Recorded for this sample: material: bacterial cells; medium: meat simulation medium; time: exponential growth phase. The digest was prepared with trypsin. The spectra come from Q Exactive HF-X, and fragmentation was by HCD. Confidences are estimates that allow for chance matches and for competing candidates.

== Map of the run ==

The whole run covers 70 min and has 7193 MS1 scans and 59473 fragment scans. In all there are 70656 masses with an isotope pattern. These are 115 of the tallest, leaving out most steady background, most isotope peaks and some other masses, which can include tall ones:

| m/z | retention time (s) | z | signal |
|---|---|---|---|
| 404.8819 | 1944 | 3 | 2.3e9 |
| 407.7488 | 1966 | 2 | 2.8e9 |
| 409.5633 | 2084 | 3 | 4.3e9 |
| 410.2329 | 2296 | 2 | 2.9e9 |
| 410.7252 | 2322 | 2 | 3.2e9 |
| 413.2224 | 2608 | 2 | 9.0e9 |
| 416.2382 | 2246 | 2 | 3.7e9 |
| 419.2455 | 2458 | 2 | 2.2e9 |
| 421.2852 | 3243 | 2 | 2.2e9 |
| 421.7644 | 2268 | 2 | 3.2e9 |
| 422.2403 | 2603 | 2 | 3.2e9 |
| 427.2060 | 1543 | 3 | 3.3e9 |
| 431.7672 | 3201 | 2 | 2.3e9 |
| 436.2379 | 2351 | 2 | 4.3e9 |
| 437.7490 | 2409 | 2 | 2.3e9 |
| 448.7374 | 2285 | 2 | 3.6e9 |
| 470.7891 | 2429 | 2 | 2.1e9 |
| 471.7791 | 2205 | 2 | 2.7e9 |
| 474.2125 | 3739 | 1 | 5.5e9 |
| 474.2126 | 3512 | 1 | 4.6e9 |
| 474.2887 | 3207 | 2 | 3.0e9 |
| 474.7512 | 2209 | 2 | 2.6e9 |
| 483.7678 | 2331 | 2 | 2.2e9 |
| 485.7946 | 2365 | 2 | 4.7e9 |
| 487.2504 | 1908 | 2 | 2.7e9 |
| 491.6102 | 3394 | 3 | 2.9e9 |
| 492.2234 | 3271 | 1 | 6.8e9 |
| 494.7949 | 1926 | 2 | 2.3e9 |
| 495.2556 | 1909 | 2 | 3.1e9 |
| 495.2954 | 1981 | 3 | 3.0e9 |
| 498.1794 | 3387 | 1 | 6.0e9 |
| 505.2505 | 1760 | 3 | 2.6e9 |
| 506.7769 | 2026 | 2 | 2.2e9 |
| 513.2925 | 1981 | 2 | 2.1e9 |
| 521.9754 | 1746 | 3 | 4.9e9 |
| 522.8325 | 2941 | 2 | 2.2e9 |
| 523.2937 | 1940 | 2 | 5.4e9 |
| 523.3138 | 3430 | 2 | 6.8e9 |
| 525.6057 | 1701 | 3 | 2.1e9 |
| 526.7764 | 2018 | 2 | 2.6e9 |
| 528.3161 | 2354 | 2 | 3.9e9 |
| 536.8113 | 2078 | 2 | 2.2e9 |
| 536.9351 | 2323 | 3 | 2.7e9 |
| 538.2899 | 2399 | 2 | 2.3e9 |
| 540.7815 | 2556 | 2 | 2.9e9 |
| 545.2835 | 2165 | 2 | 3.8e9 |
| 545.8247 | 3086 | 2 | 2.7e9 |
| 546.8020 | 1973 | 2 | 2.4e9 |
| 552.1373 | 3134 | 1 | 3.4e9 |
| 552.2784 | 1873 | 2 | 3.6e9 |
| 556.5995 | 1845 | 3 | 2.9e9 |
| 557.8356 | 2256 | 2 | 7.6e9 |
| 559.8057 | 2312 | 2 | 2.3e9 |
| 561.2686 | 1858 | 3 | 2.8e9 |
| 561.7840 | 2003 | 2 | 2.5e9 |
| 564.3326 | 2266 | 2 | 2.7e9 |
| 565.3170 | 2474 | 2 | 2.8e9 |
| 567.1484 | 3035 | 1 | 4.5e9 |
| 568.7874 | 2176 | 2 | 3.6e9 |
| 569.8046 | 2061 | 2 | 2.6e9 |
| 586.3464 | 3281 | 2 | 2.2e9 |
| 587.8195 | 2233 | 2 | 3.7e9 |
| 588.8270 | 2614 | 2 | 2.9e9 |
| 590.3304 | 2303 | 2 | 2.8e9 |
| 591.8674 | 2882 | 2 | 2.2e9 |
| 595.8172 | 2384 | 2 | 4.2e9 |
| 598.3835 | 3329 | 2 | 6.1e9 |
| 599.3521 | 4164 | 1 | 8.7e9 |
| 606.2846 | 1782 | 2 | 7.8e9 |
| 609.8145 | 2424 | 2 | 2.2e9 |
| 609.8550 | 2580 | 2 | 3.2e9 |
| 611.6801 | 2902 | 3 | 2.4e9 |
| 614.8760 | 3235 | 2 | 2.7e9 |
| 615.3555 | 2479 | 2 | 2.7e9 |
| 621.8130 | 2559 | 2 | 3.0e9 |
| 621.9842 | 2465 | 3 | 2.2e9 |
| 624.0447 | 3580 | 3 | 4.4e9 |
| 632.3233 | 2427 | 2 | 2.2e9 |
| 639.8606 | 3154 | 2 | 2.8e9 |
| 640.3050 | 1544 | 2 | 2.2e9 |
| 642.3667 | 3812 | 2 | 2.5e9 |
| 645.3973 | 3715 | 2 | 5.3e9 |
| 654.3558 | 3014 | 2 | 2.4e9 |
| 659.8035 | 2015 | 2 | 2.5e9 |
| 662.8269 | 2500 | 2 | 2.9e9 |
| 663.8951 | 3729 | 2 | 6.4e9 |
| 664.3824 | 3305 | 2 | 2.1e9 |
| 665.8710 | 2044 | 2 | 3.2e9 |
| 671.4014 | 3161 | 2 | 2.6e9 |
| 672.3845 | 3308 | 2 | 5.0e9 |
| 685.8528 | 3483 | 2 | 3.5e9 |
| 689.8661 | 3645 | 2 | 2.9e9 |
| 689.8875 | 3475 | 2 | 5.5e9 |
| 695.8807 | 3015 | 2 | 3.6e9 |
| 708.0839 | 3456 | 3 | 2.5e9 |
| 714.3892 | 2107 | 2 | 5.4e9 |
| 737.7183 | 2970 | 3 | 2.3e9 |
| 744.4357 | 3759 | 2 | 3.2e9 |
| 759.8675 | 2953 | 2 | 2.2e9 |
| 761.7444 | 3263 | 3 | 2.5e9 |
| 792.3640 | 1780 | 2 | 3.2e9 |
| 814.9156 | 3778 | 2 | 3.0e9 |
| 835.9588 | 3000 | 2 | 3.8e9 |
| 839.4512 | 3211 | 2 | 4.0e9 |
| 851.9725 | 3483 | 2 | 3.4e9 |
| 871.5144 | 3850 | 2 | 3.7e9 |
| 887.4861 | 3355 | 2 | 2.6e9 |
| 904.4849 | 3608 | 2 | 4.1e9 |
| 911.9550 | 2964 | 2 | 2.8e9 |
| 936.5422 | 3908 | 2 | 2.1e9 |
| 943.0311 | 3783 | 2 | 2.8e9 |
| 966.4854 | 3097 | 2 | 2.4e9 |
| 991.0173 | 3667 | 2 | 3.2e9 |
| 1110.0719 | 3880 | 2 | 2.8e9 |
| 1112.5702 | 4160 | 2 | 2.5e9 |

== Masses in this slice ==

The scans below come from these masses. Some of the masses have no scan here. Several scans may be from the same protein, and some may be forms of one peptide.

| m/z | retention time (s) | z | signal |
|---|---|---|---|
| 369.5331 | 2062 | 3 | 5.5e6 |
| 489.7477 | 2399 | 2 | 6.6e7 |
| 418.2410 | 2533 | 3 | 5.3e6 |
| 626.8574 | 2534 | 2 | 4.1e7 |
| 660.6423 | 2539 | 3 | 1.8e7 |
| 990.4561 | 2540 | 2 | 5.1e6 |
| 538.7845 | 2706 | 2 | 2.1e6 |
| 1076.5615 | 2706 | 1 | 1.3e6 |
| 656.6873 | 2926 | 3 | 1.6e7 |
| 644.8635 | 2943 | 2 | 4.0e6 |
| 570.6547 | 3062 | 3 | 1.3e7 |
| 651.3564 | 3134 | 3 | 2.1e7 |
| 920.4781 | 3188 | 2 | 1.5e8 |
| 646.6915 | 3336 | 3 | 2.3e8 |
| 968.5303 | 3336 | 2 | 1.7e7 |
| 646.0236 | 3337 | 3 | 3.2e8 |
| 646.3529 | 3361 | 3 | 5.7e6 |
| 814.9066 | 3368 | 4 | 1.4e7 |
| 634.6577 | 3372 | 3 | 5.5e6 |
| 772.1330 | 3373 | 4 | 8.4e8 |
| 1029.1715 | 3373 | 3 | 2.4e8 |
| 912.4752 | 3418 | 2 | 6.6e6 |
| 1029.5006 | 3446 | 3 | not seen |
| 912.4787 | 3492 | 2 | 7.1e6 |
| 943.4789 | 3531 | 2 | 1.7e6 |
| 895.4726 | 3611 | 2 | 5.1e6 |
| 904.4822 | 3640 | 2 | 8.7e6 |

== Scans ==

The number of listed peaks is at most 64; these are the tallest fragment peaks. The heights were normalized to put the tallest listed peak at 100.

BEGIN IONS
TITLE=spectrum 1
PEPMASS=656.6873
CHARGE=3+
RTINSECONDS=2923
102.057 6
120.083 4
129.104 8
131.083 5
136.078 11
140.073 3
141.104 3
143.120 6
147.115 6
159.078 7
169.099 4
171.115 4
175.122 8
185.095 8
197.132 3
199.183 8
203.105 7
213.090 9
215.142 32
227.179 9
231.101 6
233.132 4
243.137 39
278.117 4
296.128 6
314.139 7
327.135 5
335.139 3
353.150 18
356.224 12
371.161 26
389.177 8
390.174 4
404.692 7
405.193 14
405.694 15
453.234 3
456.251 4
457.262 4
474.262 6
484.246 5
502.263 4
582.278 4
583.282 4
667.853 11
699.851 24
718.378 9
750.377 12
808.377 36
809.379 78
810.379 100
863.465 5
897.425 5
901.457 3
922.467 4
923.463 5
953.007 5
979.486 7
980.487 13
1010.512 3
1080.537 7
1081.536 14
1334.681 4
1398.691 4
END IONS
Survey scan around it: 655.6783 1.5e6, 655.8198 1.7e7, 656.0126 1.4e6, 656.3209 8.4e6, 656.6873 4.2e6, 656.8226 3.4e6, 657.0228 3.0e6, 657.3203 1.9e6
Peptide candidates:
1. IELLTPYQINM[Oxidation]DM[Oxidation]VKK (90%)
Fragment annotation: 147.115 -> y1 +K | 897.425 -> y7 | 1010.512 -> y8 +I | 1398.691 -> y11 +PYQ | 699.851 -> y11²⁺ | 750.377 -> y12²⁺ +T | 863.465 -> y14²⁺ +LL | 243.137 -> b2 +IE | 356.224 -> b3 +L | 129.104 -> y1-H2O | 667.853 -> y11-CH4SO²⁺ | 718.378 -> y12-CH4SO²⁺ | 215.142 -> a2 | 102.057 -> immonium E | 136.078 -> immonium Y

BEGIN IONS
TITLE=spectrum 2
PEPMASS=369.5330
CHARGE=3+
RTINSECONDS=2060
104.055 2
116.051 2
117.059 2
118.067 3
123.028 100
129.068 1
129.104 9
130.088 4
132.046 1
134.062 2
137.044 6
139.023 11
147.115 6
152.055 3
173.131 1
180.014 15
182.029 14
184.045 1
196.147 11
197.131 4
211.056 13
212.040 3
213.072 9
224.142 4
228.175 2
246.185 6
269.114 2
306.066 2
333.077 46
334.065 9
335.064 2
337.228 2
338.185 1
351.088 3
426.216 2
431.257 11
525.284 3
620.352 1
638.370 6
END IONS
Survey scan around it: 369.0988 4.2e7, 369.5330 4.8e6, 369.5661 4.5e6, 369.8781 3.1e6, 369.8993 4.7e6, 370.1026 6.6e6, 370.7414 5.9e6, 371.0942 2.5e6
Peptide candidates:
1. QINMDMVKK (40%)
Fragment annotation: 147.115 -> y1 +K | 620.352 -> y5 | 130.088 -> y1-NH3 | 224.142 -> b2-H2O | 338.185 -> b3-H2O | 104.055 -> immonium M

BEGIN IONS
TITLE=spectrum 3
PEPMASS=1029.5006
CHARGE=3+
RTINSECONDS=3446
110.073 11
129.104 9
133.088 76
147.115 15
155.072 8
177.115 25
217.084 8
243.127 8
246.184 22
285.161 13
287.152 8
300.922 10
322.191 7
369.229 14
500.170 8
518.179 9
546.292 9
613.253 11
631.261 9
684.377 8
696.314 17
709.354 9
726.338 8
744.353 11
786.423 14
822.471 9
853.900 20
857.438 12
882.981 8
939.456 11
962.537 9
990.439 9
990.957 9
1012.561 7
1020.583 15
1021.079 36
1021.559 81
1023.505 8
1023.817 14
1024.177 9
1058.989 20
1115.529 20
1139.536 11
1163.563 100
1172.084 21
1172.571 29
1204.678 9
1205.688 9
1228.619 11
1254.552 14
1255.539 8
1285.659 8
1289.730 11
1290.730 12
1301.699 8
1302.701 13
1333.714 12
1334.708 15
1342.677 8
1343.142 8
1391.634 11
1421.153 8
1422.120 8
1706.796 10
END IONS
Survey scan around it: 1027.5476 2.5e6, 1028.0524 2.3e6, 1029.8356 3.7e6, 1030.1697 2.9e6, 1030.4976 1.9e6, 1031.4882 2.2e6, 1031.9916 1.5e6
Peptide candidates:
1. TGN[Deamidated]EDLIILHC[Carbamidomethyl]LPAFHDAETEYGQDVK (90%)
Fragment annotation: 147.115 -> y1 +K | 246.184 -> y2 +V | 546.292 -> y5 +GQD | 709.354 -> y6 +Y | 939.456 -> y8 +TE | 1139.536 -> y10 +AE | 1254.552 -> y11 +D | 1391.634 -> y12 +H | 696.314 -> y12²⁺ | 1706.796 -> y15 +PAF | 853.900 -> y15²⁺ | 990.439 -> y17²⁺ +C[Carbamidomethyl]L | 1058.989 -> y18²⁺ +H | 1115.529 -> y19²⁺ +L | 1172.084 -> y20²⁺ +I | 1228.619 -> y21²⁺ +I | 1342.677 -> y23²⁺ +DL | 518.179 -> b5 | 631.261 -> b6 +L | 744.353 -> b7 +I | 857.438 -> b8 +I | 1421.153 -> b25²⁺ | 129.104 -> y1-H2O | 1163.563 -> y20-NH3²⁺ | 500.170 -> b5-H2O | 613.253 -> b6-H2O | 726.338 -> b7-H2O | 1023.505 -> p-H2O³⁺ | 1023.817 -> p-NH3³⁺ | 110.073 -> immonium H

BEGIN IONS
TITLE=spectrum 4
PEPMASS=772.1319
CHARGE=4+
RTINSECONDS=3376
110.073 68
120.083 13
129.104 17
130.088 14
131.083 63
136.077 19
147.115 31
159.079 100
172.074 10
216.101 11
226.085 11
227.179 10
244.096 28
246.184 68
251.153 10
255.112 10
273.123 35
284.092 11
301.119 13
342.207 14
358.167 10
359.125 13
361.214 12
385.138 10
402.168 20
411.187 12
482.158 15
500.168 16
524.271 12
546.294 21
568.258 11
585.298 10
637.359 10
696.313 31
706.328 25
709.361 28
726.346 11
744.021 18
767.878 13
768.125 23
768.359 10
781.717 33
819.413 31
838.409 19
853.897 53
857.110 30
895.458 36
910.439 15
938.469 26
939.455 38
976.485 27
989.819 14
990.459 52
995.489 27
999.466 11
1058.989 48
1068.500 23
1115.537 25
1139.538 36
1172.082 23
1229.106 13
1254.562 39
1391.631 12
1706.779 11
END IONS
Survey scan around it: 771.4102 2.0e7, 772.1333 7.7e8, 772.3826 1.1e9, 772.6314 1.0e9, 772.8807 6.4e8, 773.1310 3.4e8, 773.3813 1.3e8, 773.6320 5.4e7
Against scan 3, the neutral mass is about 0.98 Da lighter. The peaks in common include scan 3's y12, y12²⁺, y15, y15²⁺, y17²⁺, y18²⁺, y19²⁺ and y20²⁺.
Peptide candidates:
1. TGNEDLIILHC[Carbamidomethyl]LPAFHDAETEYGQDVK (99%)
Fragment annotation: 147.115 -> y1 +K | 246.184 -> y2 +V | 361.214 -> y3 +D | 546.294 -> y5 +GQ | 709.361 -> y6 +Y | 838.409 -> y7 +E | 939.455 -> y8 +T | 1068.500 -> y9 +E | 1139.538 -> y10 +A | 1254.562 -> y11 +D | 1391.631 -> y12 +H | 696.313 -> y12²⁺ | 1706.779 -> y15 +PAF | 853.897 -> y15²⁺ | 910.439 -> y16²⁺ +L | 990.459 -> y17²⁺ +C[Carbamidomethyl] | 1058.989 -> y18²⁺ +H | 706.328 -> y18³⁺ | 1115.537 -> y19²⁺ +L | 744.021 -> y19³⁺ | 1172.082 -> y20²⁺ +I | 781.717 -> y20³⁺ | 819.413 -> y21³⁺ +I | 857.110 -> y22³⁺ +L | 895.458 -> y23³⁺ +D | 938.469 -> y24³⁺ +E | 976.485 -> y25³⁺ +N | 995.489 -> y26³⁺ +G | 159.079 -> b2 +TG | 273.123 -> b3 +N | 402.168 -> b4 +E | 129.104 -> y1-H2O | 130.088 -> y1-NH3 | 255.112 -> b3-H2O | 385.138 -> b4-NH3 | 500.168 -> b5-NH3 | 726.346 -> b7-NH3 | 131.083 -> a2 | 767.878 -> p-NH3⁴⁺ | 172.074 -> internal GN | 216.101 -> internal NE-CO | 226.085 -> internal NE-H2O | 227.179 -> internal LI | 244.096 -> internal NE | 251.153 -> internal LH | 301.119 -> internal GNE | 342.207 -> internal DLI | 358.167 -> internal EDL | 359.125 -> internal NED | 411.187 -> internal LHC[Carbamidomethyl] | 524.271 -> internal ILHC[Carbamidomethyl] | 568.258 -> internal PAFHD | 110.073 -> immonium H | 120.083 -> immonium F | 136.077 -> immonium Y | 768.125 -> p-NH3⁴⁺ isotope

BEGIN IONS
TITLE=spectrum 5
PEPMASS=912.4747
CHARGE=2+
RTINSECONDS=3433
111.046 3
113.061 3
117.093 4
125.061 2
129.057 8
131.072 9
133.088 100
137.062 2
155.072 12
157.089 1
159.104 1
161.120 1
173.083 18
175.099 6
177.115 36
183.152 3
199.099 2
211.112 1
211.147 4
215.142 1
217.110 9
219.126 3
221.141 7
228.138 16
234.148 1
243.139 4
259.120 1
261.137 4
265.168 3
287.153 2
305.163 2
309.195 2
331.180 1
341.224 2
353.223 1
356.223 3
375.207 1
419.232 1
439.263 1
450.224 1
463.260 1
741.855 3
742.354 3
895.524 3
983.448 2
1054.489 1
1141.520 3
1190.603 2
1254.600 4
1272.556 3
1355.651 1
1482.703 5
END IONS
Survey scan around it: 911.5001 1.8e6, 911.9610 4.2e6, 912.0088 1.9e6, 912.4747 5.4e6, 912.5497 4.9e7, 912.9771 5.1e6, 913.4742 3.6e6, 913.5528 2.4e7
Relative to scan 1, this peptide measures about 144.11 Da lighter. Recurring here: scan 1's b2 and b3. Shifted by that mass: scan 1's y11 to 1254.600 (y10 here).
Peptide candidates:
1. IELLTPYQINMDM[Oxidation]VK (60%)
2. IELLTPYQINM[Oxidation]DMVK (25%)
Localization is not certain.
Fragment annotation (first sequence): 1254.600 -> y10 | 1355.651 -> y11 +T | 243.139 -> b2 +IE | 356.223 -> b3 +L | 375.207 -> y3-H2O | 215.142 -> a2

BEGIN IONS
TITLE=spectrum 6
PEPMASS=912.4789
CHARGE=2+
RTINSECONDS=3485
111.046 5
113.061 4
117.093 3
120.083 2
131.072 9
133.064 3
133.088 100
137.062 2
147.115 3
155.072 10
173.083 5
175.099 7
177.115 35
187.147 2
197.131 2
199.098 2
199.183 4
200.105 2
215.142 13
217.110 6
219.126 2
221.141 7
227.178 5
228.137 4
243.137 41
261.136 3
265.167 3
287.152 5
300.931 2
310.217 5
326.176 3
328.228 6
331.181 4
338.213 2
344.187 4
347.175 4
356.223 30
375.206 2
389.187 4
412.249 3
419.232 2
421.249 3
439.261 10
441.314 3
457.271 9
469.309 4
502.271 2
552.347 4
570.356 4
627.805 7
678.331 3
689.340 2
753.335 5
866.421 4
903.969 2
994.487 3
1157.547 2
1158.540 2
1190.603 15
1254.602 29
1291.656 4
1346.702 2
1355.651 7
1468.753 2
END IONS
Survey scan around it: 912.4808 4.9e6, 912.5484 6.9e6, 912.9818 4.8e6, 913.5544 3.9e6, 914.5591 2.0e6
Against scan 1, the neutral mass is about 144.10 Da lighter. Shared peaks include that scan's b2, b3 and y1. Moved by the same mass, divided by the ion's charge: scan 1's y7 to 753.335 (y6 here), y8 to 866.421 (y7 here), y11 to 1254.602 (y10 here), y11²⁺ to 627.805 (y10²⁺ here), y12²⁺ to 678.331 (y11²⁺ here).
Peptide candidates:
1. IELLTPYQINMDM[Oxidation]VK (55%)
2. IELLTPYQINM[Oxidation]DMVK (40%)
Localization is not certain.
Fragment annotation (first sequence): 147.115 -> y1 +K | 753.335 -> y6 | 866.421 -> y7 +I | 994.487 -> y8 +Q | 1157.547 -> y9 +Y | 1254.602 -> y10 +P | 627.805 -> y10²⁺ | 1355.651 -> y11 +T | 678.331 -> y11²⁺ | 243.137 -> b2 +IE | 356.223 -> b3 +L | 469.309 -> b4 +L | 570.356 -> b5 +T | 689.340 -> y6-CH4SO | 1190.603 -> y10-CH4SO | 1291.656 -> y11-CH4SO | 338.213 -> b3-H2O | 552.347 -> b5-H2O | 215.142 -> a2 | 328.228 -> a3 | 441.314 -> a4 | 903.969 -> p-NH3²⁺ | 389.187 -> internal PYQ | 457.271 -> internal ELLT | 502.271 -> internal PYQI | 1158.540 -> y9 isotope

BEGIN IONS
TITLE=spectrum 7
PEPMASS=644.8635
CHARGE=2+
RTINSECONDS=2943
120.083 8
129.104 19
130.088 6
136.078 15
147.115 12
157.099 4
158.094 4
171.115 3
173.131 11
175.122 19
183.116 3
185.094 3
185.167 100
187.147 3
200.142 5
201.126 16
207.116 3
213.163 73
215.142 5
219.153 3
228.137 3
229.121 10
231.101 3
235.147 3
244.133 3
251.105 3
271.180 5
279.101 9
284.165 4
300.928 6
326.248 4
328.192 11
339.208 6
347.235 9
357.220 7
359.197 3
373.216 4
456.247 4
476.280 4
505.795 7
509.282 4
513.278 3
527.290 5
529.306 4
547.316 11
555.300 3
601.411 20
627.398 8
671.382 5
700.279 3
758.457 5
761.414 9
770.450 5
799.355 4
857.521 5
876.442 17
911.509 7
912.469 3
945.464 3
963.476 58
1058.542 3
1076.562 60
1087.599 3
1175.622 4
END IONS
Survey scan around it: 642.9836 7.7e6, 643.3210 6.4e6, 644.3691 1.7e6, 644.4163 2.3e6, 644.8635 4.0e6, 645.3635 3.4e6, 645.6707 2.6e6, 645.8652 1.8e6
Peptide candidates:
1. LVISDDVAETVK (99%)
Fragment annotation: 147.115 -> y1 +K | 347.235 -> y3 +TV | 476.280 -> y4 +E | 547.316 -> y5 +A | 761.414 -> y7 +DV | 876.442 -> y8 +D | 963.476 -> y9 +S | 1076.562 -> y10 +I | 1175.622 -> y11 +V | 213.163 -> b2 +LV | 326.248 -> b3 +I | 129.104 -> y1-H2O | 130.088 -> y1-NH3 | 529.306 -> y5-H2O | 945.464 -> y9-H2O | 1058.542 -> y10-H2O | 185.167 -> a2 | 171.115 -> internal VA | 173.131 -> internal IS-CO | 183.116 -> internal IS-H2O | 201.126 -> internal IS | 231.101 -> internal ET

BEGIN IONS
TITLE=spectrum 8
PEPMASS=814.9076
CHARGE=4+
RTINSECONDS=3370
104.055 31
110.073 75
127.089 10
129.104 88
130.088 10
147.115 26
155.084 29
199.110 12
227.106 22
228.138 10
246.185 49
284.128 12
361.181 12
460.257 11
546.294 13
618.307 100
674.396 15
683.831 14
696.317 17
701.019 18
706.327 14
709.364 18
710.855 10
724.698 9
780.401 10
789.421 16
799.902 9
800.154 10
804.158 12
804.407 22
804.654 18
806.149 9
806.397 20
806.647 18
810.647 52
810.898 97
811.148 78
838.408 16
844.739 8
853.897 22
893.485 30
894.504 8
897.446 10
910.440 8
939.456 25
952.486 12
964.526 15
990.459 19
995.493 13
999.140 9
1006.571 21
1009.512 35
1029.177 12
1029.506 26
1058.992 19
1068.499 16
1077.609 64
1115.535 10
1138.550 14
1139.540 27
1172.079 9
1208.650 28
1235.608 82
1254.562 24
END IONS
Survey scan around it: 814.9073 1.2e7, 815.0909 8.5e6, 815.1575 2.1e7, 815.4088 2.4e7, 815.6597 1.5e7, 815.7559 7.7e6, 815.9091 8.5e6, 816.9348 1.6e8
Against scan 4, this peptide measures about 171.10 Da heavier. Shared peaks include that scan's y15²⁺, y16²⁺, y17²⁺, y18²⁺, y18³⁺, y19²⁺, y20²⁺ and y26³⁺.
Peptide candidates:
1. [Carbamyl]-KTGNEDLIILHC[Carbamidomethyl]LPAFHDAETEYGQDVK (75%)
Fragment annotation: 147.115 -> y1 +K | 246.185 -> y2 +V | 546.294 -> y5 +GQD | 709.364 -> y6 +Y | 838.408 -> y7 +E | 939.456 -> y8 +T | 1068.499 -> y9 +E | 1139.540 -> y10 +A | 1254.562 -> y11 +D | 696.317 -> y12²⁺ +H | 853.897 -> y15²⁺ +PAF | 910.440 -> y16²⁺ +L | 990.459 -> y17²⁺ +C[Carbamidomethyl] | 1058.992 -> y18²⁺ +H | 706.327 -> y18³⁺ | 1115.535 -> y19²⁺ +L | 1172.079 -> y20²⁺ +I | 995.493 -> y26³⁺ | 1029.177 -> y27³⁺ +T | 129.104 -> y1-H2O | 130.088 -> y1-NH3 | 897.446 -> b8-NH3 | 710.855 -> b12-NH3²⁺ | 810.647 -> p-NH3⁴⁺ | 110.073 -> immonium H | 810.898 -> p-NH3⁴⁺ isotope | 811.148 -> p-NH3⁴⁺ 2nd isotope | 1029.506 -> y27³⁺ isotope

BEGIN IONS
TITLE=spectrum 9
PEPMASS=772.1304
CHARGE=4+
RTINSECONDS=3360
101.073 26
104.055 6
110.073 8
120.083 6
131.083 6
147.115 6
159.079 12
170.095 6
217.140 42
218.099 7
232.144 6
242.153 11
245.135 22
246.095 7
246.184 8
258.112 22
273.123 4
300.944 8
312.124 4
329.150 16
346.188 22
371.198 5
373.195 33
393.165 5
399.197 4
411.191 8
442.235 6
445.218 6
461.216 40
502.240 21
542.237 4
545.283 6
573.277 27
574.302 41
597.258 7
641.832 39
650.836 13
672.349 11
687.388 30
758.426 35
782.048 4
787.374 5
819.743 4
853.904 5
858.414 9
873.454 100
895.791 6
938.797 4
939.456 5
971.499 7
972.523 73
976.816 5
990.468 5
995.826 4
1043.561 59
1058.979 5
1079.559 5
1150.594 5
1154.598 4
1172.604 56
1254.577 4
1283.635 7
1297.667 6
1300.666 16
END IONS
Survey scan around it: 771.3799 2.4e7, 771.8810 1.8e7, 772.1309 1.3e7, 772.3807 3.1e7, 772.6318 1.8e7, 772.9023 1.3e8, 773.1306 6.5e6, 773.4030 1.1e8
The same precursor as scan 4 and at about the same time. Recurring here: that scan's b3, y1, y2, y8, y11, y15²⁺, y17²⁺ and y18²⁺.
Peptide candidates:
1. TGNEDLIILHC[Carbamidomethyl]LPAFHDAETEYGQDVK (90%)
Fragment annotation: 147.115 -> y1 +K | 246.184 -> y2 +V | 939.456 -> y8 | 1254.577 -> y11 +DAE | 853.904 -> y15²⁺ | 990.468 -> y17²⁺ +C[Carbamidomethyl]L | 1058.979 -> y18²⁺ +H | 159.079 -> b2 +TG | 273.123 -> b3 +N | 411.191 -> y7-NH3²⁺ | 545.283 -> b10-NH3²⁺ | 131.083 -> a2 | 101.073 -> immonium Q | 110.073 -> immonium H | 120.083 -> immonium F
Looks chimeric with: MLQEAVDALIDNGR/2 at m/z 772.90, with 232.144 -> y2 | 245.135 -> b2 | 346.188 -> y3 | 373.195 -> b3 | 461.216 -> y4 | 502.240 -> b4 | 573.277 -> b5 | 574.302 -> y5 | 672.349 -> b6 | 687.388 -> y6 | 758.426 -> y7 | 787.374 -> b7 | 858.414 -> b8 | 873.454 -> y8 | 971.499 -> b9 | 972.523 -> y9 | 1043.561 -> y10 | 1172.604 -> y11 | 1300.666 -> y12

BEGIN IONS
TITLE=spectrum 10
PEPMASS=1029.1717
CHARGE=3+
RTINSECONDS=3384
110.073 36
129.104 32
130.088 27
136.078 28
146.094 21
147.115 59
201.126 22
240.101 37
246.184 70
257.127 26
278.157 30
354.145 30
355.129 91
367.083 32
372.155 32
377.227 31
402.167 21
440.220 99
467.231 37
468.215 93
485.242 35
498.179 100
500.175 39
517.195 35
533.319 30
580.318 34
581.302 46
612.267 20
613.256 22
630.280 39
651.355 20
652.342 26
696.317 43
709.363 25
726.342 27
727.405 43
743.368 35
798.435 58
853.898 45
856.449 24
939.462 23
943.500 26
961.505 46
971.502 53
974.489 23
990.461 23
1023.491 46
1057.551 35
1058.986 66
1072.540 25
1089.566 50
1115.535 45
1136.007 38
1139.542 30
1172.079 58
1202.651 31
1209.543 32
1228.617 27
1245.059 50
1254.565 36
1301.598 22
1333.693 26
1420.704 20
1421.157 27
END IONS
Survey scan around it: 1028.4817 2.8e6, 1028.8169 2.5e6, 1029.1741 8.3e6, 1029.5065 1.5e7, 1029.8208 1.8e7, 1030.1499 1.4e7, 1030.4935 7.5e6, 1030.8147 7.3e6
The same neutral mass as scan 9, in a different charge state and at about the same time. Shared peaks include that scan's y1, y2, y8, y11, y15²⁺, y17²⁺ and y18²⁺.
Peptide candidates:
1. TGNEDLIILHC[Carbamidomethyl]LPAFHDAETEYGQDVK (99%)
Fragment annotation: 147.115 -> y1 +K | 246.184 -> y2 +V | 709.363 -> y6 | 939.462 -> y8 +TE | 1139.542 -> y10 +AE | 1254.565 -> y11 +D | 696.317 -> y12²⁺ +H | 853.898 -> y15²⁺ +PAF | 990.461 -> y17²⁺ +C[Carbamidomethyl]L | 1058.986 -> y18²⁺ +H | 1115.535 -> y19²⁺ +L | 1172.079 -> y20²⁺ +I | 1228.617 -> y21²⁺ +I | 402.167 -> b4 | 517.195 -> b5 +D | 630.280 -> b6 +L | 743.368 -> b7 +I | 856.449 -> b8 +I | 129.104 -> y1-H2O | 130.088 -> y1-NH3 | 612.267 -> b6-H2O | 613.256 -> b6-NH3 | 726.342 -> b7-NH3 | 1089.566 -> b10-NH3 | 1023.491 -> p-NH3³⁺ | 110.073 -> immonium H | 136.078 -> immonium Y

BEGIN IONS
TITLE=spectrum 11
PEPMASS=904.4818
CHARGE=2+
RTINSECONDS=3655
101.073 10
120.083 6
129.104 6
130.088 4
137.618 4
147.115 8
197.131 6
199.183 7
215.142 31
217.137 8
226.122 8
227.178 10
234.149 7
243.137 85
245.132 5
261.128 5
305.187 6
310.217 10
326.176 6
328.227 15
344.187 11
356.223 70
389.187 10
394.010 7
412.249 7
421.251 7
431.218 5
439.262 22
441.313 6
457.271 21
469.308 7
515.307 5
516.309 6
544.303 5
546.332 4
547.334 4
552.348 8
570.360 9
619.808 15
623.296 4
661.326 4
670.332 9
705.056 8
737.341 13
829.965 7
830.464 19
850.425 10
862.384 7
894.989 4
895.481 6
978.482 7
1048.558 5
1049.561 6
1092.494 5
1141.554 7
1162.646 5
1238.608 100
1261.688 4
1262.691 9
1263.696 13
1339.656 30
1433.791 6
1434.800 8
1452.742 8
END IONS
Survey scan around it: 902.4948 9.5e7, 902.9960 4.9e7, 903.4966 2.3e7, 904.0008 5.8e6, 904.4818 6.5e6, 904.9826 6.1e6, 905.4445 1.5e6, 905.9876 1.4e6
Compared with scan 1, the neutral mass is about 160.09 Da lighter. The peaks in common include that scan's b2, b3 and y1. Moved by the same mass, divided by the ion's charge: that scan's y7 to 737.341 (y6 here), y8 to 850.425 (y7 here), y11 to 1238.608 (y10 here), y11²⁺ to 619.808 (y10²⁺ here), y12²⁺ to 670.332 (y11²⁺ here).
Peptide candidates:
1. IELLTPYQINMDMVK (99%)
Fragment annotation: 147.115 -> y1 +K | 623.296 -> y5 | 737.341 -> y6 +N | 850.425 -> y7 +I | 978.482 -> y8 +Q | 1141.554 -> y9 +Y | 1238.608 -> y10 +P | 619.808 -> y10²⁺ | 1339.656 -> y11 +T | 670.332 -> y11²⁺ | 1452.742 -> y12 +L | 243.137 -> b2 +IE | 356.223 -> b3 +L | 469.308 -> b4 +L | 570.360 -> b5 +T | 129.104 -> y1-H2O | 130.088 -> y1-NH3 | 661.326 -> y11-H2O²⁺ | 552.348 -> b5-H2O | 215.142 -> a2 | 328.227 -> a3 | 441.313 -> a4 | 895.481 -> p-H2O²⁺ | 199.183 -> internal LL-CO | 227.178 -> internal LL | 261.128 -> internal PY | 389.187 -> internal PYQ | 457.271 -> internal ELLT | 101.073 -> immonium Q

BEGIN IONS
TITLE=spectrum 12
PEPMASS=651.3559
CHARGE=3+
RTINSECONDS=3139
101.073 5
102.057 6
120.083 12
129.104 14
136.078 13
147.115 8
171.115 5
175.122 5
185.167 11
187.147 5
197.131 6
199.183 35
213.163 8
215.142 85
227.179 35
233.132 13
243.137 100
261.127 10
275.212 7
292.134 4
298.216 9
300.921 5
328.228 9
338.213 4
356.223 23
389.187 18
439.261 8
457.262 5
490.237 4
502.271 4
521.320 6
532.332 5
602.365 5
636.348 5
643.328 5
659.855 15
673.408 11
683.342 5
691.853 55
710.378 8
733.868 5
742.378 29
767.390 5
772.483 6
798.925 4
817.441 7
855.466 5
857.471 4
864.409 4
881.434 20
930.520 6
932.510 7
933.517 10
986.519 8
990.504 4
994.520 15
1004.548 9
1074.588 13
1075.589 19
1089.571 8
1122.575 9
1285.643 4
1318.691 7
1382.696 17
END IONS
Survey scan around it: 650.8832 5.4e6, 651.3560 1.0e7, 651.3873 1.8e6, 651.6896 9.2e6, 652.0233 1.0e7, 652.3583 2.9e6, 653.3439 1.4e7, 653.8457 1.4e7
Against scan 1, the neutral mass is about 15.99 Da lighter. The peaks in common include that scan's b2, b3 and y1. Shifted by that mass, divided by the ion's charge: that scan's y7 to 881.434, y8 to 994.520, y11 to 1382.696, y11²⁺ to 691.853, y12²⁺ to 742.378.
Peptide candidates:
1. IELLTPYQINMDM[Oxidation]VKK (99%)
Fragment annotation: 147.115 -> y1 +K | 275.212 -> y2 +K | 521.320 -> y4 +M[Oxidation]V | 636.348 -> y5 +D | 767.390 -> y6 +M | 881.434 -> y7 +N | 994.520 -> y8 +I | 1122.575 -> y9 +Q | 1285.643 -> y10 +Y | 643.328 -> y10²⁺ | 1382.696 -> y11 +P | 691.853 -> y11²⁺ | 742.378 -> y12²⁺ +T | 798.925 -> y13²⁺ +L | 855.466 -> y14²⁺ +L | 243.137 -> b2 +IE | 356.223 -> b3 +L | 129.104 -> y1-H2O | 817.441 -> y7-CH4SO | 864.409 -> y7-NH3 | 930.520 -> y8-CH4SO | 659.855 -> y11-CH4SO²⁺ | 683.342 -> y11-NH3²⁺ | 710.378 -> y12-CH4SO²⁺ | 733.868 -> y12-NH3²⁺ | 338.213 -> b3-H2O | 215.142 -> a2 | 328.228 -> a3 | 233.132 -> internal PY-CO | 261.127 -> internal PY | 292.134 -> internal YQ | 389.187 -> internal PYQ | 490.237 -> internal TPYQ | 502.271 -> internal PYQI | 101.073 -> immonium Q | 102.057 -> immonium E | 136.078 -> immonium Y
Looks chimeric with: IIAAC[Carbamidomethyl]VASNILR/2 at m/z 650.88, with 175.122 -> y1 | 227.179 -> b2 | 298.216 -> b3 | 673.408 -> y6 | 772.483 -> y7 | 932.510 -> y8 | 1074.588 -> y10

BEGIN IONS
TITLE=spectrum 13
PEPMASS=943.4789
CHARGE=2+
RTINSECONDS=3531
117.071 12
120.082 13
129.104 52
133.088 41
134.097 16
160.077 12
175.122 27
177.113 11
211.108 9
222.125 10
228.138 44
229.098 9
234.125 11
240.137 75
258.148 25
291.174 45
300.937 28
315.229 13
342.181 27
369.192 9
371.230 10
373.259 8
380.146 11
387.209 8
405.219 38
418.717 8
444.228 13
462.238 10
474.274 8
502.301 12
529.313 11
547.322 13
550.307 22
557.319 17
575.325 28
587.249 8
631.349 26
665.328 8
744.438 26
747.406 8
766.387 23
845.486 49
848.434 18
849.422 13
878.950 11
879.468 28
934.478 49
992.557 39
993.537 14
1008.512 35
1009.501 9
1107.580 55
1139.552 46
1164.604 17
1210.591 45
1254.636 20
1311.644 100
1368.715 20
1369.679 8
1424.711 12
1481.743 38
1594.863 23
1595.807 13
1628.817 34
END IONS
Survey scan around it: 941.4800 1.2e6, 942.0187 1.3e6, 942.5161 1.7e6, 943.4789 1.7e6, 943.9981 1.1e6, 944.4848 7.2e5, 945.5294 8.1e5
Peptide candidates:
1. EKFGITAMEITDEVFR (90%)
Fragment annotation: 175.122 -> y1 +R | 550.307 -> y4 +EVF | 665.328 -> y5 +D | 766.387 -> y6 +T | 879.468 -> y7 +I | 1008.512 -> y8 +E | 1139.552 -> y9 +M | 1210.591 -> y10 +A | 1311.644 -> y11 +T | 1424.711 -> y12 +I | 1481.743 -> y13 +G | 1628.817 -> y14 +F | 878.950 -> y15²⁺ +K | 258.148 -> b2 +EK | 405.219 -> b3 +F | 462.238 -> b4 +G | 575.325 -> b5 +I | 747.406 -> b7 +TA | 240.137 -> b2-H2O | 387.209 -> b3-H2O | 444.228 -> b4-H2O | 557.319 -> b5-H2O | 934.478 -> p-H2O²⁺ | 120.082 -> immonium F

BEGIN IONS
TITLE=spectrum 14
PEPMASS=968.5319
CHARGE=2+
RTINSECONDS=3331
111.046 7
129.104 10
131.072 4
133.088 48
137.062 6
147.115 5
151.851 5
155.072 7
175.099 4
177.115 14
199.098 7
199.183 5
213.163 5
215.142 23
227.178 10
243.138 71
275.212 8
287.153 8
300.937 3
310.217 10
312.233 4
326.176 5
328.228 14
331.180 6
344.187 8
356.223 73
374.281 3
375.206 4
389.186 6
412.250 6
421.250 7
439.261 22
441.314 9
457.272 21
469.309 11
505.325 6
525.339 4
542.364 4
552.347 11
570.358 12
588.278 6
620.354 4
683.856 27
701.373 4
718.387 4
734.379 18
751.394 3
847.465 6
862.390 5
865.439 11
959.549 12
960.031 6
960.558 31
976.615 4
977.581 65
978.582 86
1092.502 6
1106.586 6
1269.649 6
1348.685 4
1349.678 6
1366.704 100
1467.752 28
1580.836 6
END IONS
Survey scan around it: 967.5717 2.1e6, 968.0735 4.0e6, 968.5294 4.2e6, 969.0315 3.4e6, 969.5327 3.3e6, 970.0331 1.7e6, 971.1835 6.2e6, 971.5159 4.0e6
Relative to scan 12, this peptide measures about 16.00 Da lighter. Recurring here: that scan's b2, b3, y1 and y2. Shifted by that mass: scan 12's y4 to 505.325, y5 to 620.354, y6 to 751.394, y7 to 865.439, y9 to 1106.586.
Peptide candidates:
1. IELLTPYQINMDMVKK (99%)
Fragment annotation: 147.115 -> y1 +K | 275.212 -> y2 +K | 374.281 -> y3 +V | 505.325 -> y4 +M | 620.354 -> y5 +D | 751.394 -> y6 +M | 865.439 -> y7 +N | 1106.586 -> y9 +QI | 1269.649 -> y10 +Y | 1366.704 -> y11 +P | 683.856 -> y11²⁺ | 1467.752 -> y12 +T | 734.379 -> y12²⁺ | 1580.836 -> y13 +L | 847.465 -> y14²⁺ +L | 243.138 -> b2 +IE | 356.223 -> b3 +L | 469.309 -> b4 +L | 570.358 -> b5 +T | 129.104 -> y1-H2O | 1348.685 -> y11-H2O | 1349.678 -> y11-NH3 | 552.347 -> b5-H2O | 215.142 -> a2 | 328.228 -> a3 | 441.314 -> a4 | 542.364 -> a5 | 199.183 -> internal LL-CO | 227.178 -> internal LL | 389.186 -> internal PYQ | 457.272 -> internal ELLT

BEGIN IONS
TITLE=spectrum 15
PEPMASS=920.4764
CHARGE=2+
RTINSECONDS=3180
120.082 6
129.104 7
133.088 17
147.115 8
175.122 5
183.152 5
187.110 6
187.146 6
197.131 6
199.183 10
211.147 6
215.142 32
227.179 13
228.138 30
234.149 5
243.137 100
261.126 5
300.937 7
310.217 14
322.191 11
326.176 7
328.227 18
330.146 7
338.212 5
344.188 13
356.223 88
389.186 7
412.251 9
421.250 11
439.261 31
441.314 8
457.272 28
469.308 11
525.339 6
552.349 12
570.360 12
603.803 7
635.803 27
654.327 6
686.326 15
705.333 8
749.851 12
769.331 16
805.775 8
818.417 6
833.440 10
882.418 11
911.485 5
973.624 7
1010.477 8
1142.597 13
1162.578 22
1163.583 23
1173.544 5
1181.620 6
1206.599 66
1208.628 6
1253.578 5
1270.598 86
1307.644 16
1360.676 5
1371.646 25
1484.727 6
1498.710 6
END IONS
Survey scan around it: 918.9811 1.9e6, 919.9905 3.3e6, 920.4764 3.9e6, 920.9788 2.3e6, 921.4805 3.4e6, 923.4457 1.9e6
Relative to scan 11, this peptide measures about 31.99 Da heavier. Recurring here: scan 11's b2, b3, b4, b5 and y1. Moved by the same mass: that scan's y6 to 769.331, y7 to 882.418, y8 to 1010.477, y9 to 1173.544, y10 to 1270.598.
Peptide candidates:
1. IELLTPYQINM[Oxidation]DM[Oxidation]VK (99%)
Fragment annotation: 147.115 -> y1 +K | 769.331 -> y6 | 882.418 -> y7 +I | 1010.477 -> y8 +Q | 1173.544 -> y9 +Y | 1270.598 -> y10 +P | 635.803 -> y10²⁺ | 1371.646 -> y11 +T | 686.326 -> y11²⁺ | 1484.727 -> y12 +L | 243.137 -> b2 +IE | 356.223 -> b3 +L | 469.308 -> b4 +L | 570.360 -> b5 +T | 129.104 -> y1-H2O | 705.333 -> y6-CH4SO | 818.417 -> y7-CH4SO | 1206.599 -> y10-CH4SO | 1253.578 -> y10-NH3 | 603.803 -> y10-CH4SO²⁺ | 1307.644 -> y11-CH4SO | 654.327 -> y11-CH4SO²⁺ | 338.212 -> b3-H2O | 552.349 -> b5-H2O | 215.142 -> a2 | 328.227 -> a3 | 441.314 -> a4 | 199.183 -> internal LL-CO | 227.179 -> internal LL | 228.138 -> internal IN | 261.126 -> internal PY | 389.186 -> internal PYQ | 457.272 -> internal ELLT

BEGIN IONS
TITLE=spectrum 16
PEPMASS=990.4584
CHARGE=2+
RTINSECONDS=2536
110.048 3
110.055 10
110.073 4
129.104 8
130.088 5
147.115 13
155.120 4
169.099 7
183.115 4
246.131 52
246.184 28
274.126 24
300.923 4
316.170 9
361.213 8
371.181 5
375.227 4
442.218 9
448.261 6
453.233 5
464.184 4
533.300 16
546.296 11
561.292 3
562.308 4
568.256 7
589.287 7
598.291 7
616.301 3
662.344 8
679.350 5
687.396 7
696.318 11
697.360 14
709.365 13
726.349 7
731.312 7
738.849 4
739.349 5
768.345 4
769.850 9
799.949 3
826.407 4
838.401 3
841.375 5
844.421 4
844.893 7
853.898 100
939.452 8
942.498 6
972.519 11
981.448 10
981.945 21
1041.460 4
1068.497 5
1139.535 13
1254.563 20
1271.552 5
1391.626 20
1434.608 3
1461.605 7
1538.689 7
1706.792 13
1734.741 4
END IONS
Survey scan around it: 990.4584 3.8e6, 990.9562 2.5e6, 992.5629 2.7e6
Compared with scan 9, this peptide measures about 1105.59 Da lighter. Shared peaks include that scan's y1, y2, y8, y11 and y15²⁺.
Peptide candidates:
1. C[Carbamidomethyl]LPAFHDAETEYGQDVK (99%)
Fragment annotation: 147.115 -> y1 +K | 246.184 -> y2 +V | 361.213 -> y3 +D | 546.296 -> y5 +GQ | 709.365 -> y6 +Y | 838.401 -> y7 +E | 939.452 -> y8 +T | 1068.497 -> y9 +E | 1139.535 -> y10 +A | 1254.563 -> y11 +D | 1391.626 -> y12 +H | 696.318 -> y12²⁺ | 1538.689 -> y13 +F | 769.850 -> y13²⁺ | 1706.792 -> y15 +PA | 853.898 -> y15²⁺ | 274.126 -> b2 +C[Carbamidomethyl]L | 371.181 -> b3 +P | 442.218 -> b4 +A | 589.287 -> b5 +F | 726.349 -> b6 +H | 841.375 -> b7 +D | 1041.460 -> b9 +AE | 1271.552 -> b11 +TE | 1434.608 -> b12 +Y | 1734.741 -> b15 +GQD | 129.104 -> y1-H2O | 130.088 -> y1-NH3 | 844.893 -> y15-H2O²⁺ | 246.131 -> a2 | 561.292 -> a5 | 981.448 -> p-H2O²⁺ | 981.945 -> p-NH3²⁺ | 169.099 -> internal PA | 316.170 -> internal PAF | 453.233 -> internal PAFH | 464.184 -> internal YGQD | 568.256 -> internal PAFHD | 110.073 -> immonium H

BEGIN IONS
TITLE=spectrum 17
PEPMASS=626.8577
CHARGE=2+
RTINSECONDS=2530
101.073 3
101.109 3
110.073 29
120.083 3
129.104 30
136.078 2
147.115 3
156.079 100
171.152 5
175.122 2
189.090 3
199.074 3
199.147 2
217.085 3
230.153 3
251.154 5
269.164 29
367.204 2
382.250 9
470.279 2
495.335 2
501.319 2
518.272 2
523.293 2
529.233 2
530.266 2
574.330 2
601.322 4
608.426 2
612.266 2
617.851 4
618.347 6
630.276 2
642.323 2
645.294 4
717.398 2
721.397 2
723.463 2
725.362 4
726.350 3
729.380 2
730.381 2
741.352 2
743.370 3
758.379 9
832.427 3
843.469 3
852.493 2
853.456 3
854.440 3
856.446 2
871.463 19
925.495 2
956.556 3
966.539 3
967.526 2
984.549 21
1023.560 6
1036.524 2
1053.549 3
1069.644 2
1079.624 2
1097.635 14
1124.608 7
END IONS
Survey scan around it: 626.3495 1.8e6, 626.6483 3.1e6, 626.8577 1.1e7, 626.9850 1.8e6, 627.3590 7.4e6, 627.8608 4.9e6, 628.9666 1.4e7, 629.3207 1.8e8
Peptide candidates:
1. KTGNEDLIILH (99%)
Fragment annotation: 156.079 -> y1 +H | 269.164 -> y2 +L | 382.250 -> y3 +I | 495.335 -> y4 +I | 608.426 -> y5 +L | 852.493 -> y7 +ED | 966.539 -> y8 +N | 1023.560 -> y9 +G | 1124.608 -> y10 +T | 230.153 -> b2 +KT | 530.266 -> b5 +GNE | 645.294 -> b6 +D | 758.379 -> b7 +L | 871.463 -> b8 +I | 984.549 -> b9 +I | 1097.635 -> b10 +L | 251.154 -> y2-H2O | 741.352 -> b7-NH3 | 853.456 -> b8-H2O | 854.440 -> b8-NH3 | 967.526 -> b9-NH3 | 1079.624 -> b10-H2O | 101.109 -> a1 | 730.381 -> a7 | 843.469 -> a8 | 956.556 -> a9 | 1069.644 -> a10 | 617.851 -> p-H2O²⁺ | 618.347 -> p-NH3²⁺ | 110.073 -> immonium H

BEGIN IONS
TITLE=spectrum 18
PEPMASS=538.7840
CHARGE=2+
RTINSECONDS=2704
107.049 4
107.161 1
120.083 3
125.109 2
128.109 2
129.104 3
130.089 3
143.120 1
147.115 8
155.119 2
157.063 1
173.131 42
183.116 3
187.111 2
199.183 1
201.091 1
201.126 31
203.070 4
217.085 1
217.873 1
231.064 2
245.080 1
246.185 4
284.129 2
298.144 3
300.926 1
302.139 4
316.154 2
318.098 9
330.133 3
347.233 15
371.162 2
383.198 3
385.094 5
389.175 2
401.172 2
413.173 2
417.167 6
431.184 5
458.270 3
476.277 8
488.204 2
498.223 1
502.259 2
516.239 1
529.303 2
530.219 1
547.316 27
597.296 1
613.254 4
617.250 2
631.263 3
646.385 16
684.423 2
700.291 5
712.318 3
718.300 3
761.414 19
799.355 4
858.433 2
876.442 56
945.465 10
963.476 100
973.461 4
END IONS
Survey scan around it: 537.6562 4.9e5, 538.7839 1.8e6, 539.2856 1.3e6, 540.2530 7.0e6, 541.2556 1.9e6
Compared with scan 7, this peptide measures about 212.16 Da lighter. Recurring here: scan 7's y1, y3, y4, y5, y7, y8 and y9.
Peptide candidates:
1. ISDDVAETVK (99%)
Fragment annotation: 147.115 -> y1 +K | 246.185 -> y2 +V | 347.233 -> y3 +T | 476.277 -> y4 +E | 547.316 -> y5 +A | 646.385 -> y6 +V | 761.414 -> y7 +D | 876.442 -> y8 +D | 963.476 -> y9 +S | 201.126 -> b2 +IS | 316.154 -> b3 +D | 431.184 -> b4 +D | 129.104 -> y1-H2O | 130.089 -> y1-NH3 | 458.270 -> y4-H2O | 529.303 -> y5-H2O | 858.433 -> y8-H2O | 945.465 -> y9-H2O | 183.116 -> b2-H2O | 298.144 -> b3-H2O | 413.173 -> b4-H2O | 712.318 -> b7-H2O | 173.131 -> a2 | 201.091 -> internal AE | 203.070 -> internal SD | 231.064 -> internal DD | 284.129 -> internal AET-H2O | 302.139 -> internal AET | 318.098 -> internal SDD | 330.133 -> internal DDV | 401.172 -> internal DDVA | 417.167 -> internal SDDV

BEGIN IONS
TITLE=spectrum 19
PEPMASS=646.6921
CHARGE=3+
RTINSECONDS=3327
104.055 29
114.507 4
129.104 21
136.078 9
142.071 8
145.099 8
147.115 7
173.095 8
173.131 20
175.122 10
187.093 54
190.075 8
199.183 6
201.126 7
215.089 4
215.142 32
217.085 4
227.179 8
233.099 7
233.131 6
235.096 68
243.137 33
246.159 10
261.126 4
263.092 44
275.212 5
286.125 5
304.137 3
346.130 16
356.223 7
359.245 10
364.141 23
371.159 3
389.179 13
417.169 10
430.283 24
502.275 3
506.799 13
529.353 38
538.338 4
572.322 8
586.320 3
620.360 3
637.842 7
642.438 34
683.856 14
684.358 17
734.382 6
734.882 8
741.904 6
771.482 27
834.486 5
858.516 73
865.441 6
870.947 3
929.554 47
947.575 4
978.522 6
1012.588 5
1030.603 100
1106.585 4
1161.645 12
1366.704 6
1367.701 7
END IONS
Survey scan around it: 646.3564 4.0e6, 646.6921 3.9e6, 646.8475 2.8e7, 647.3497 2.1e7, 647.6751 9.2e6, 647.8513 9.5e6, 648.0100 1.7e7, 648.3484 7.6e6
Peptide candidates:
1. IELLTPYQINMDMVKK as its M+2 isotope (99%)
Fragment annotation: 147.115 -> y1 +K | 275.212 -> y2 +K | 865.441 -> y7 | 978.522 -> y8 +I | 1106.585 -> y9 +Q | 1366.704 -> y11 +PY | 683.856 -> y11²⁺ | 734.382 -> y12²⁺ +T | 243.137 -> b2 +IE | 356.223 -> b3 +L | 129.104 -> y1-H2O | 215.142 -> a2 | 104.055 -> immonium M | 136.078 -> immonium Y | 684.358 -> y11²⁺ isotope | 734.882 -> y12²⁺ isotope | 1367.701 -> y11 isotope

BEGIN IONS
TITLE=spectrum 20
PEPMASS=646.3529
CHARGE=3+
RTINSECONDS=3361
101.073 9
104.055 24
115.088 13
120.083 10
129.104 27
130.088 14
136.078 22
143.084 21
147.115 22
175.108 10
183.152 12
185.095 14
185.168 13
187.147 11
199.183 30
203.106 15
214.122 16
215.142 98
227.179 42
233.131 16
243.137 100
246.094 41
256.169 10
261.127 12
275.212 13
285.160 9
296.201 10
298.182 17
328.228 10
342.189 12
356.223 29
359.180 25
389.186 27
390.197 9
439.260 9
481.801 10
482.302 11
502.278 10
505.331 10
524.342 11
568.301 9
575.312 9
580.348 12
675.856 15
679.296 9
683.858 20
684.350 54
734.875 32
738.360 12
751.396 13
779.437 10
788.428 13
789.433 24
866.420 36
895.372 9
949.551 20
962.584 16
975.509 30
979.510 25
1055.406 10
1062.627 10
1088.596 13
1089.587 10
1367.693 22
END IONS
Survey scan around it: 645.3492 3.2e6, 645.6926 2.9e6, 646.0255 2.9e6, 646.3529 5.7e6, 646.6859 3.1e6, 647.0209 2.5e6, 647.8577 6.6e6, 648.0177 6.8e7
Against scan 14, the neutral mass is about 0.99 Da heavier. The peaks in common include that scan's b2, b3, y1, y2 and y6. Moved by the same mass, divided by the ion's charge: scan 14's y7 to 866.420, y11 to 1367.693, y11²⁺ to 684.350, y12²⁺ to 734.875.
Peptide candidates:
1. IELLTPYQIN[Deamidated]MDMVKK (99%)
Fragment annotation: 147.115 -> y1 +K | 275.212 -> y2 +K | 751.396 -> y6 | 866.420 -> y7 +N[Deamidated] | 979.510 -> y8 +I | 1367.693 -> y11 +PYQ | 684.350 -> y11²⁺ | 734.875 -> y12²⁺ +T | 243.137 -> b2 +IE | 356.223 -> b3 +L | 129.104 -> y1-H2O | 130.088 -> y1-NH3 | 215.142 -> a2 | 328.228 -> a3 | 199.183 -> internal LL-CO | 227.179 -> internal LL | 233.131 -> internal PY-CO | 261.127 -> internal PY | 389.186 -> internal PYQ | 101.073 -> immonium Q | 104.055 -> immonium M | 136.078 -> immonium Y

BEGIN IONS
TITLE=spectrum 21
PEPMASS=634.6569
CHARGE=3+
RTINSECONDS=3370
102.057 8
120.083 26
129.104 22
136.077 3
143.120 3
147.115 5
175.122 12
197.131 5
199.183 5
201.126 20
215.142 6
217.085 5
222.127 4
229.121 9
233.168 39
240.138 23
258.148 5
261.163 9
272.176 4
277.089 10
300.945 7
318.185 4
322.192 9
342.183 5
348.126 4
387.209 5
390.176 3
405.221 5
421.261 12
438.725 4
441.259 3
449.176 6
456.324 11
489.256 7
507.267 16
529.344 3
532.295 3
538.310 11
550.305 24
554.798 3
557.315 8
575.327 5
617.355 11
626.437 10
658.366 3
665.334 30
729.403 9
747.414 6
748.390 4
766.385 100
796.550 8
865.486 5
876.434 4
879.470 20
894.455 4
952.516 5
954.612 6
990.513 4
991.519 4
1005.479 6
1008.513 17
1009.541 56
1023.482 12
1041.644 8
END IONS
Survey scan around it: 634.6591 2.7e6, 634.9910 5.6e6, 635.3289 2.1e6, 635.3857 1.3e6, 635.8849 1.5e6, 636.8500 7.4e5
Against scan 13, the neutral mass is about 16.01 Da heavier. Shared peaks include scan 13's b5, b7, y1, y4, y5, y6, y7 and y8.
Peptide candidates:
1. EKFGITAM[Oxidation]EITDEVFR (99%)
Fragment annotation: 175.122 -> y1 +R | 322.192 -> y2 +F | 421.261 -> y3 +V | 550.305 -> y4 +E | 665.334 -> y5 +D | 766.385 -> y6 +T | 879.470 -> y7 +I | 1008.513 -> y8 +E | 258.148 -> b2 +EK | 405.221 -> b3 +F | 575.327 -> b5 +GI | 747.414 -> b7 +TA | 894.455 -> b8 +M[Oxidation] | 532.295 -> y4-H2O | 240.138 -> b2-H2O | 387.209 -> b3-H2O | 557.315 -> b5-H2O | 658.366 -> b6-H2O | 729.403 -> b7-H2O | 876.434 -> b8-H2O | 438.725 -> b8-H2O²⁺ | 1005.479 -> b9-H2O | 102.057 -> a1 | 197.131 -> internal IT-H2O | 201.126 -> internal EV-CO | 215.142 -> internal IT | 217.085 -> internal TD | 229.121 -> internal EV | 277.089 -> internal M[Oxidation]E | 318.185 -> internal FGI | 348.126 -> internal AM[Oxidation]E | 390.176 -> internal M[Oxidation]EI | 449.176 -> internal TAM[Oxidation]E | 120.083 -> immonium F

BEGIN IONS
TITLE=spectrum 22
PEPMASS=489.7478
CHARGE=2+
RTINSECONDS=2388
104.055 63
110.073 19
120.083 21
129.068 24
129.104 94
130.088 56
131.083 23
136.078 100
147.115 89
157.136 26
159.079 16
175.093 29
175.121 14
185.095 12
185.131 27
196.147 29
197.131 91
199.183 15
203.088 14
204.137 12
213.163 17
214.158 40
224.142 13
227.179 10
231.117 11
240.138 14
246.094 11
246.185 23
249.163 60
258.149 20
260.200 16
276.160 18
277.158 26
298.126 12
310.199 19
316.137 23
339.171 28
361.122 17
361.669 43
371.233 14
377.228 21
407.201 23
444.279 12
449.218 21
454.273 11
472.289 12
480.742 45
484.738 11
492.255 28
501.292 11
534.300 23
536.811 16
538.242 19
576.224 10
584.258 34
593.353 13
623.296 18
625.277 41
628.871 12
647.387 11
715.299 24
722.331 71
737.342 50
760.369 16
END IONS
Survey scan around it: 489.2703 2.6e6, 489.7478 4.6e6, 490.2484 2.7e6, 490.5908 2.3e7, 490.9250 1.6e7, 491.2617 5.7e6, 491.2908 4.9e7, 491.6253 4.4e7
Compared with scan 11, the neutral mass is about 829.47 Da lighter. The peaks in common include scan 11's y1, y5 and y6.
Peptide candidates:
1. QINMDMVK (99%)
Fragment annotation: 147.115 -> y1 +K | 246.185 -> y2 +V | 377.228 -> y3 +M | 492.255 -> y4 +D | 623.296 -> y5 +M | 737.342 -> y6 +N | 129.104 -> y1-H2O | 130.088 -> y1-NH3 | 224.142 -> b2-H2O | 339.171 -> b3-NH3 | 584.258 -> b5-H2O | 715.299 -> b6-H2O | 214.158 -> a2 | 480.742 -> p-H2O²⁺ | 361.122 -> internal NMD | 104.055 -> immonium M

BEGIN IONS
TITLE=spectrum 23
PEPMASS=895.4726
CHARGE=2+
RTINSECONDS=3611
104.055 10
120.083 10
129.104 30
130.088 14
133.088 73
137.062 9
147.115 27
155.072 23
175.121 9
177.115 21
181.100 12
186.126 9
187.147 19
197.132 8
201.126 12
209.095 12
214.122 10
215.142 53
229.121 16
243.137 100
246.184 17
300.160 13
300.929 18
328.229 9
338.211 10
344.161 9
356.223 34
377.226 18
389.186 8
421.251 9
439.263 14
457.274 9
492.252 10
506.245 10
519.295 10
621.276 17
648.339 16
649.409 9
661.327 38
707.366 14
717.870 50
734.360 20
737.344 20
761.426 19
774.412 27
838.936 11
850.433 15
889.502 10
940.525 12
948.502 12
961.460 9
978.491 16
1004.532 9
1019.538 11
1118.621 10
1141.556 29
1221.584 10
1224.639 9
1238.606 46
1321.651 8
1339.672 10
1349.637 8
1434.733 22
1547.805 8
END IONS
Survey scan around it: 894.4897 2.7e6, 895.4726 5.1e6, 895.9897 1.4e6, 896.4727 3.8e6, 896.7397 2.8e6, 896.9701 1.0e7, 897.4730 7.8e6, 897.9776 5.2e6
Compared with scan 11, this peptide measures about 18.02 Da lighter. Shared peaks include that scan's b2, b3, y1, y6, y7, y8, y9 and y10. Shifted by that mass, divided by the ion's charge: that scan's y11 to 1321.651, y11²⁺ to 661.327, y12 to 1434.733.
Peptide candidates:
1. IELLT[Dehydrated]PYQINMDMVK (90%)
Fragment annotation: 147.115 -> y1 +K | 246.184 -> y2 +V | 377.226 -> y3 +M | 492.252 -> y4 +D | 737.344 -> y6 +NM | 850.433 -> y7 +I | 978.491 -> y8 +Q | 1141.556 -> y9 +Y | 1238.606 -> y10 +P | 1321.651 -> y11 +T[Dehydrated] | 661.327 -> y11²⁺ | 1434.733 -> y12 +L | 717.870 -> y12²⁺ | 1547.805 -> y13 +L | 774.412 -> y13²⁺ | 838.936 -> y14²⁺ +E | 243.137 -> b2 +IE | 356.223 -> b3 +L | 940.525 -> b8 | 129.104 -> y1-H2O | 130.088 -> y1-NH3 | 961.460 -> y8-NH3 | 1221.584 -> y10-NH3 | 338.211 -> b3-H2O | 215.142 -> a2 | 328.229 -> a3 | 181.100 -> internal T[Dehydrated]P | 197.132 -> internal LT[Dehydrated] | 389.186 -> internal PYQ | 439.263 -> internal ELLT[Dehydrated] | 104.055 -> immonium M

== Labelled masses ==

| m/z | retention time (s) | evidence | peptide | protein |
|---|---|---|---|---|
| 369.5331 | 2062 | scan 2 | QINMDMVKK (only a guess) | argF, if the peptide is right |
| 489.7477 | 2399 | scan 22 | QINMDMVK | argF |
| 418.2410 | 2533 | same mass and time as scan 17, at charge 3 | KTGNEDLIILH | argF |
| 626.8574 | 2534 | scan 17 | KTGNEDLIILH | argF |
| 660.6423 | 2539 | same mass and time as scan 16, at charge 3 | C[Carbamidomethyl]LPAFHDAETEYGQDVK | argF |
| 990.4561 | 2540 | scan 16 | C[Carbamidomethyl]LPAFHDAETEYGQDVK | argF |
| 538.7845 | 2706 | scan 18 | ISDDVAETVK | argF |
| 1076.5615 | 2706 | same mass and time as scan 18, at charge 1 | ISDDVAETVK | argF |
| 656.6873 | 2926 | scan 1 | IELLTPYQINM[Oxidation]DM[Oxidation]VKK | argF |
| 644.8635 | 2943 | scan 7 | LVISDDVAETVK | argF |
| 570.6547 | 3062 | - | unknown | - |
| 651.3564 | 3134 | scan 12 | IELLTPYQINMDM[Oxidation]VKK | argF |
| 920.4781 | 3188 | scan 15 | IELLTPYQINM[Oxidation]DM[Oxidation]VK | argF |
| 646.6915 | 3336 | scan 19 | IELLTPYQINMDMVKK as its M+2 isotope | argF |
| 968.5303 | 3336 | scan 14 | IELLTPYQINMDMVKK | argF |
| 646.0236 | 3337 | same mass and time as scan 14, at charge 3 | IELLTPYQINMDMVKK | argF |
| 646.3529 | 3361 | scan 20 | IELLTPYQIN[Deamidated]MDMVKK | argF |
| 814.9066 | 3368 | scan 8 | [Carbamyl]-KTGNEDLIILHC[Carbamidomethyl]LPAFHDAETEYGQDVK (uncertain) | argF, if the peptide is right |
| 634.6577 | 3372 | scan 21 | EKFGITAM[Oxidation]EITDEVFR | argF |
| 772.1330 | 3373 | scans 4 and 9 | TGNEDLIILHC[Carbamidomethyl]LPAFHDAETEYGQDVK | argF |
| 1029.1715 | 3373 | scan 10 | TGNEDLIILHC[Carbamidomethyl]LPAFHDAETEYGQDVK | argF |
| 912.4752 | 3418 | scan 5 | IELLTPYQINMDM[Oxidation]VK (site uncertain) | argF |
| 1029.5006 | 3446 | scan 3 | TGN[Deamidated]EDLIILHC[Carbamidomethyl]LPAFHDAETEYGQDVK | argF |
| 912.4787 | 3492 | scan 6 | IELLTPYQINMDM[Oxidation]VK (site uncertain) | argF |
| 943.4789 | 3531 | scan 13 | EKFGITAMEITDEVFR | argF |
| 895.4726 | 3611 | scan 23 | IELLT[Dehydrated]PYQINMDMVK | argF |
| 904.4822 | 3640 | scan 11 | IELLTPYQINMDMVK | argF |

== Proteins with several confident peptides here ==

- Scans 1, 3, 4, 5, 6, 7, 9, 10, 11, 12, 13, 14, 15, 16, 17, 18, 19, 20, 21, 22 and 23: 9 peptides of Ornithine carbamoyltransferase (argF, A0AAW8R9Z6). These scans cover residues 213-224 and 247-305 of its 338 residues. Scans 2 and 8 may belong here too.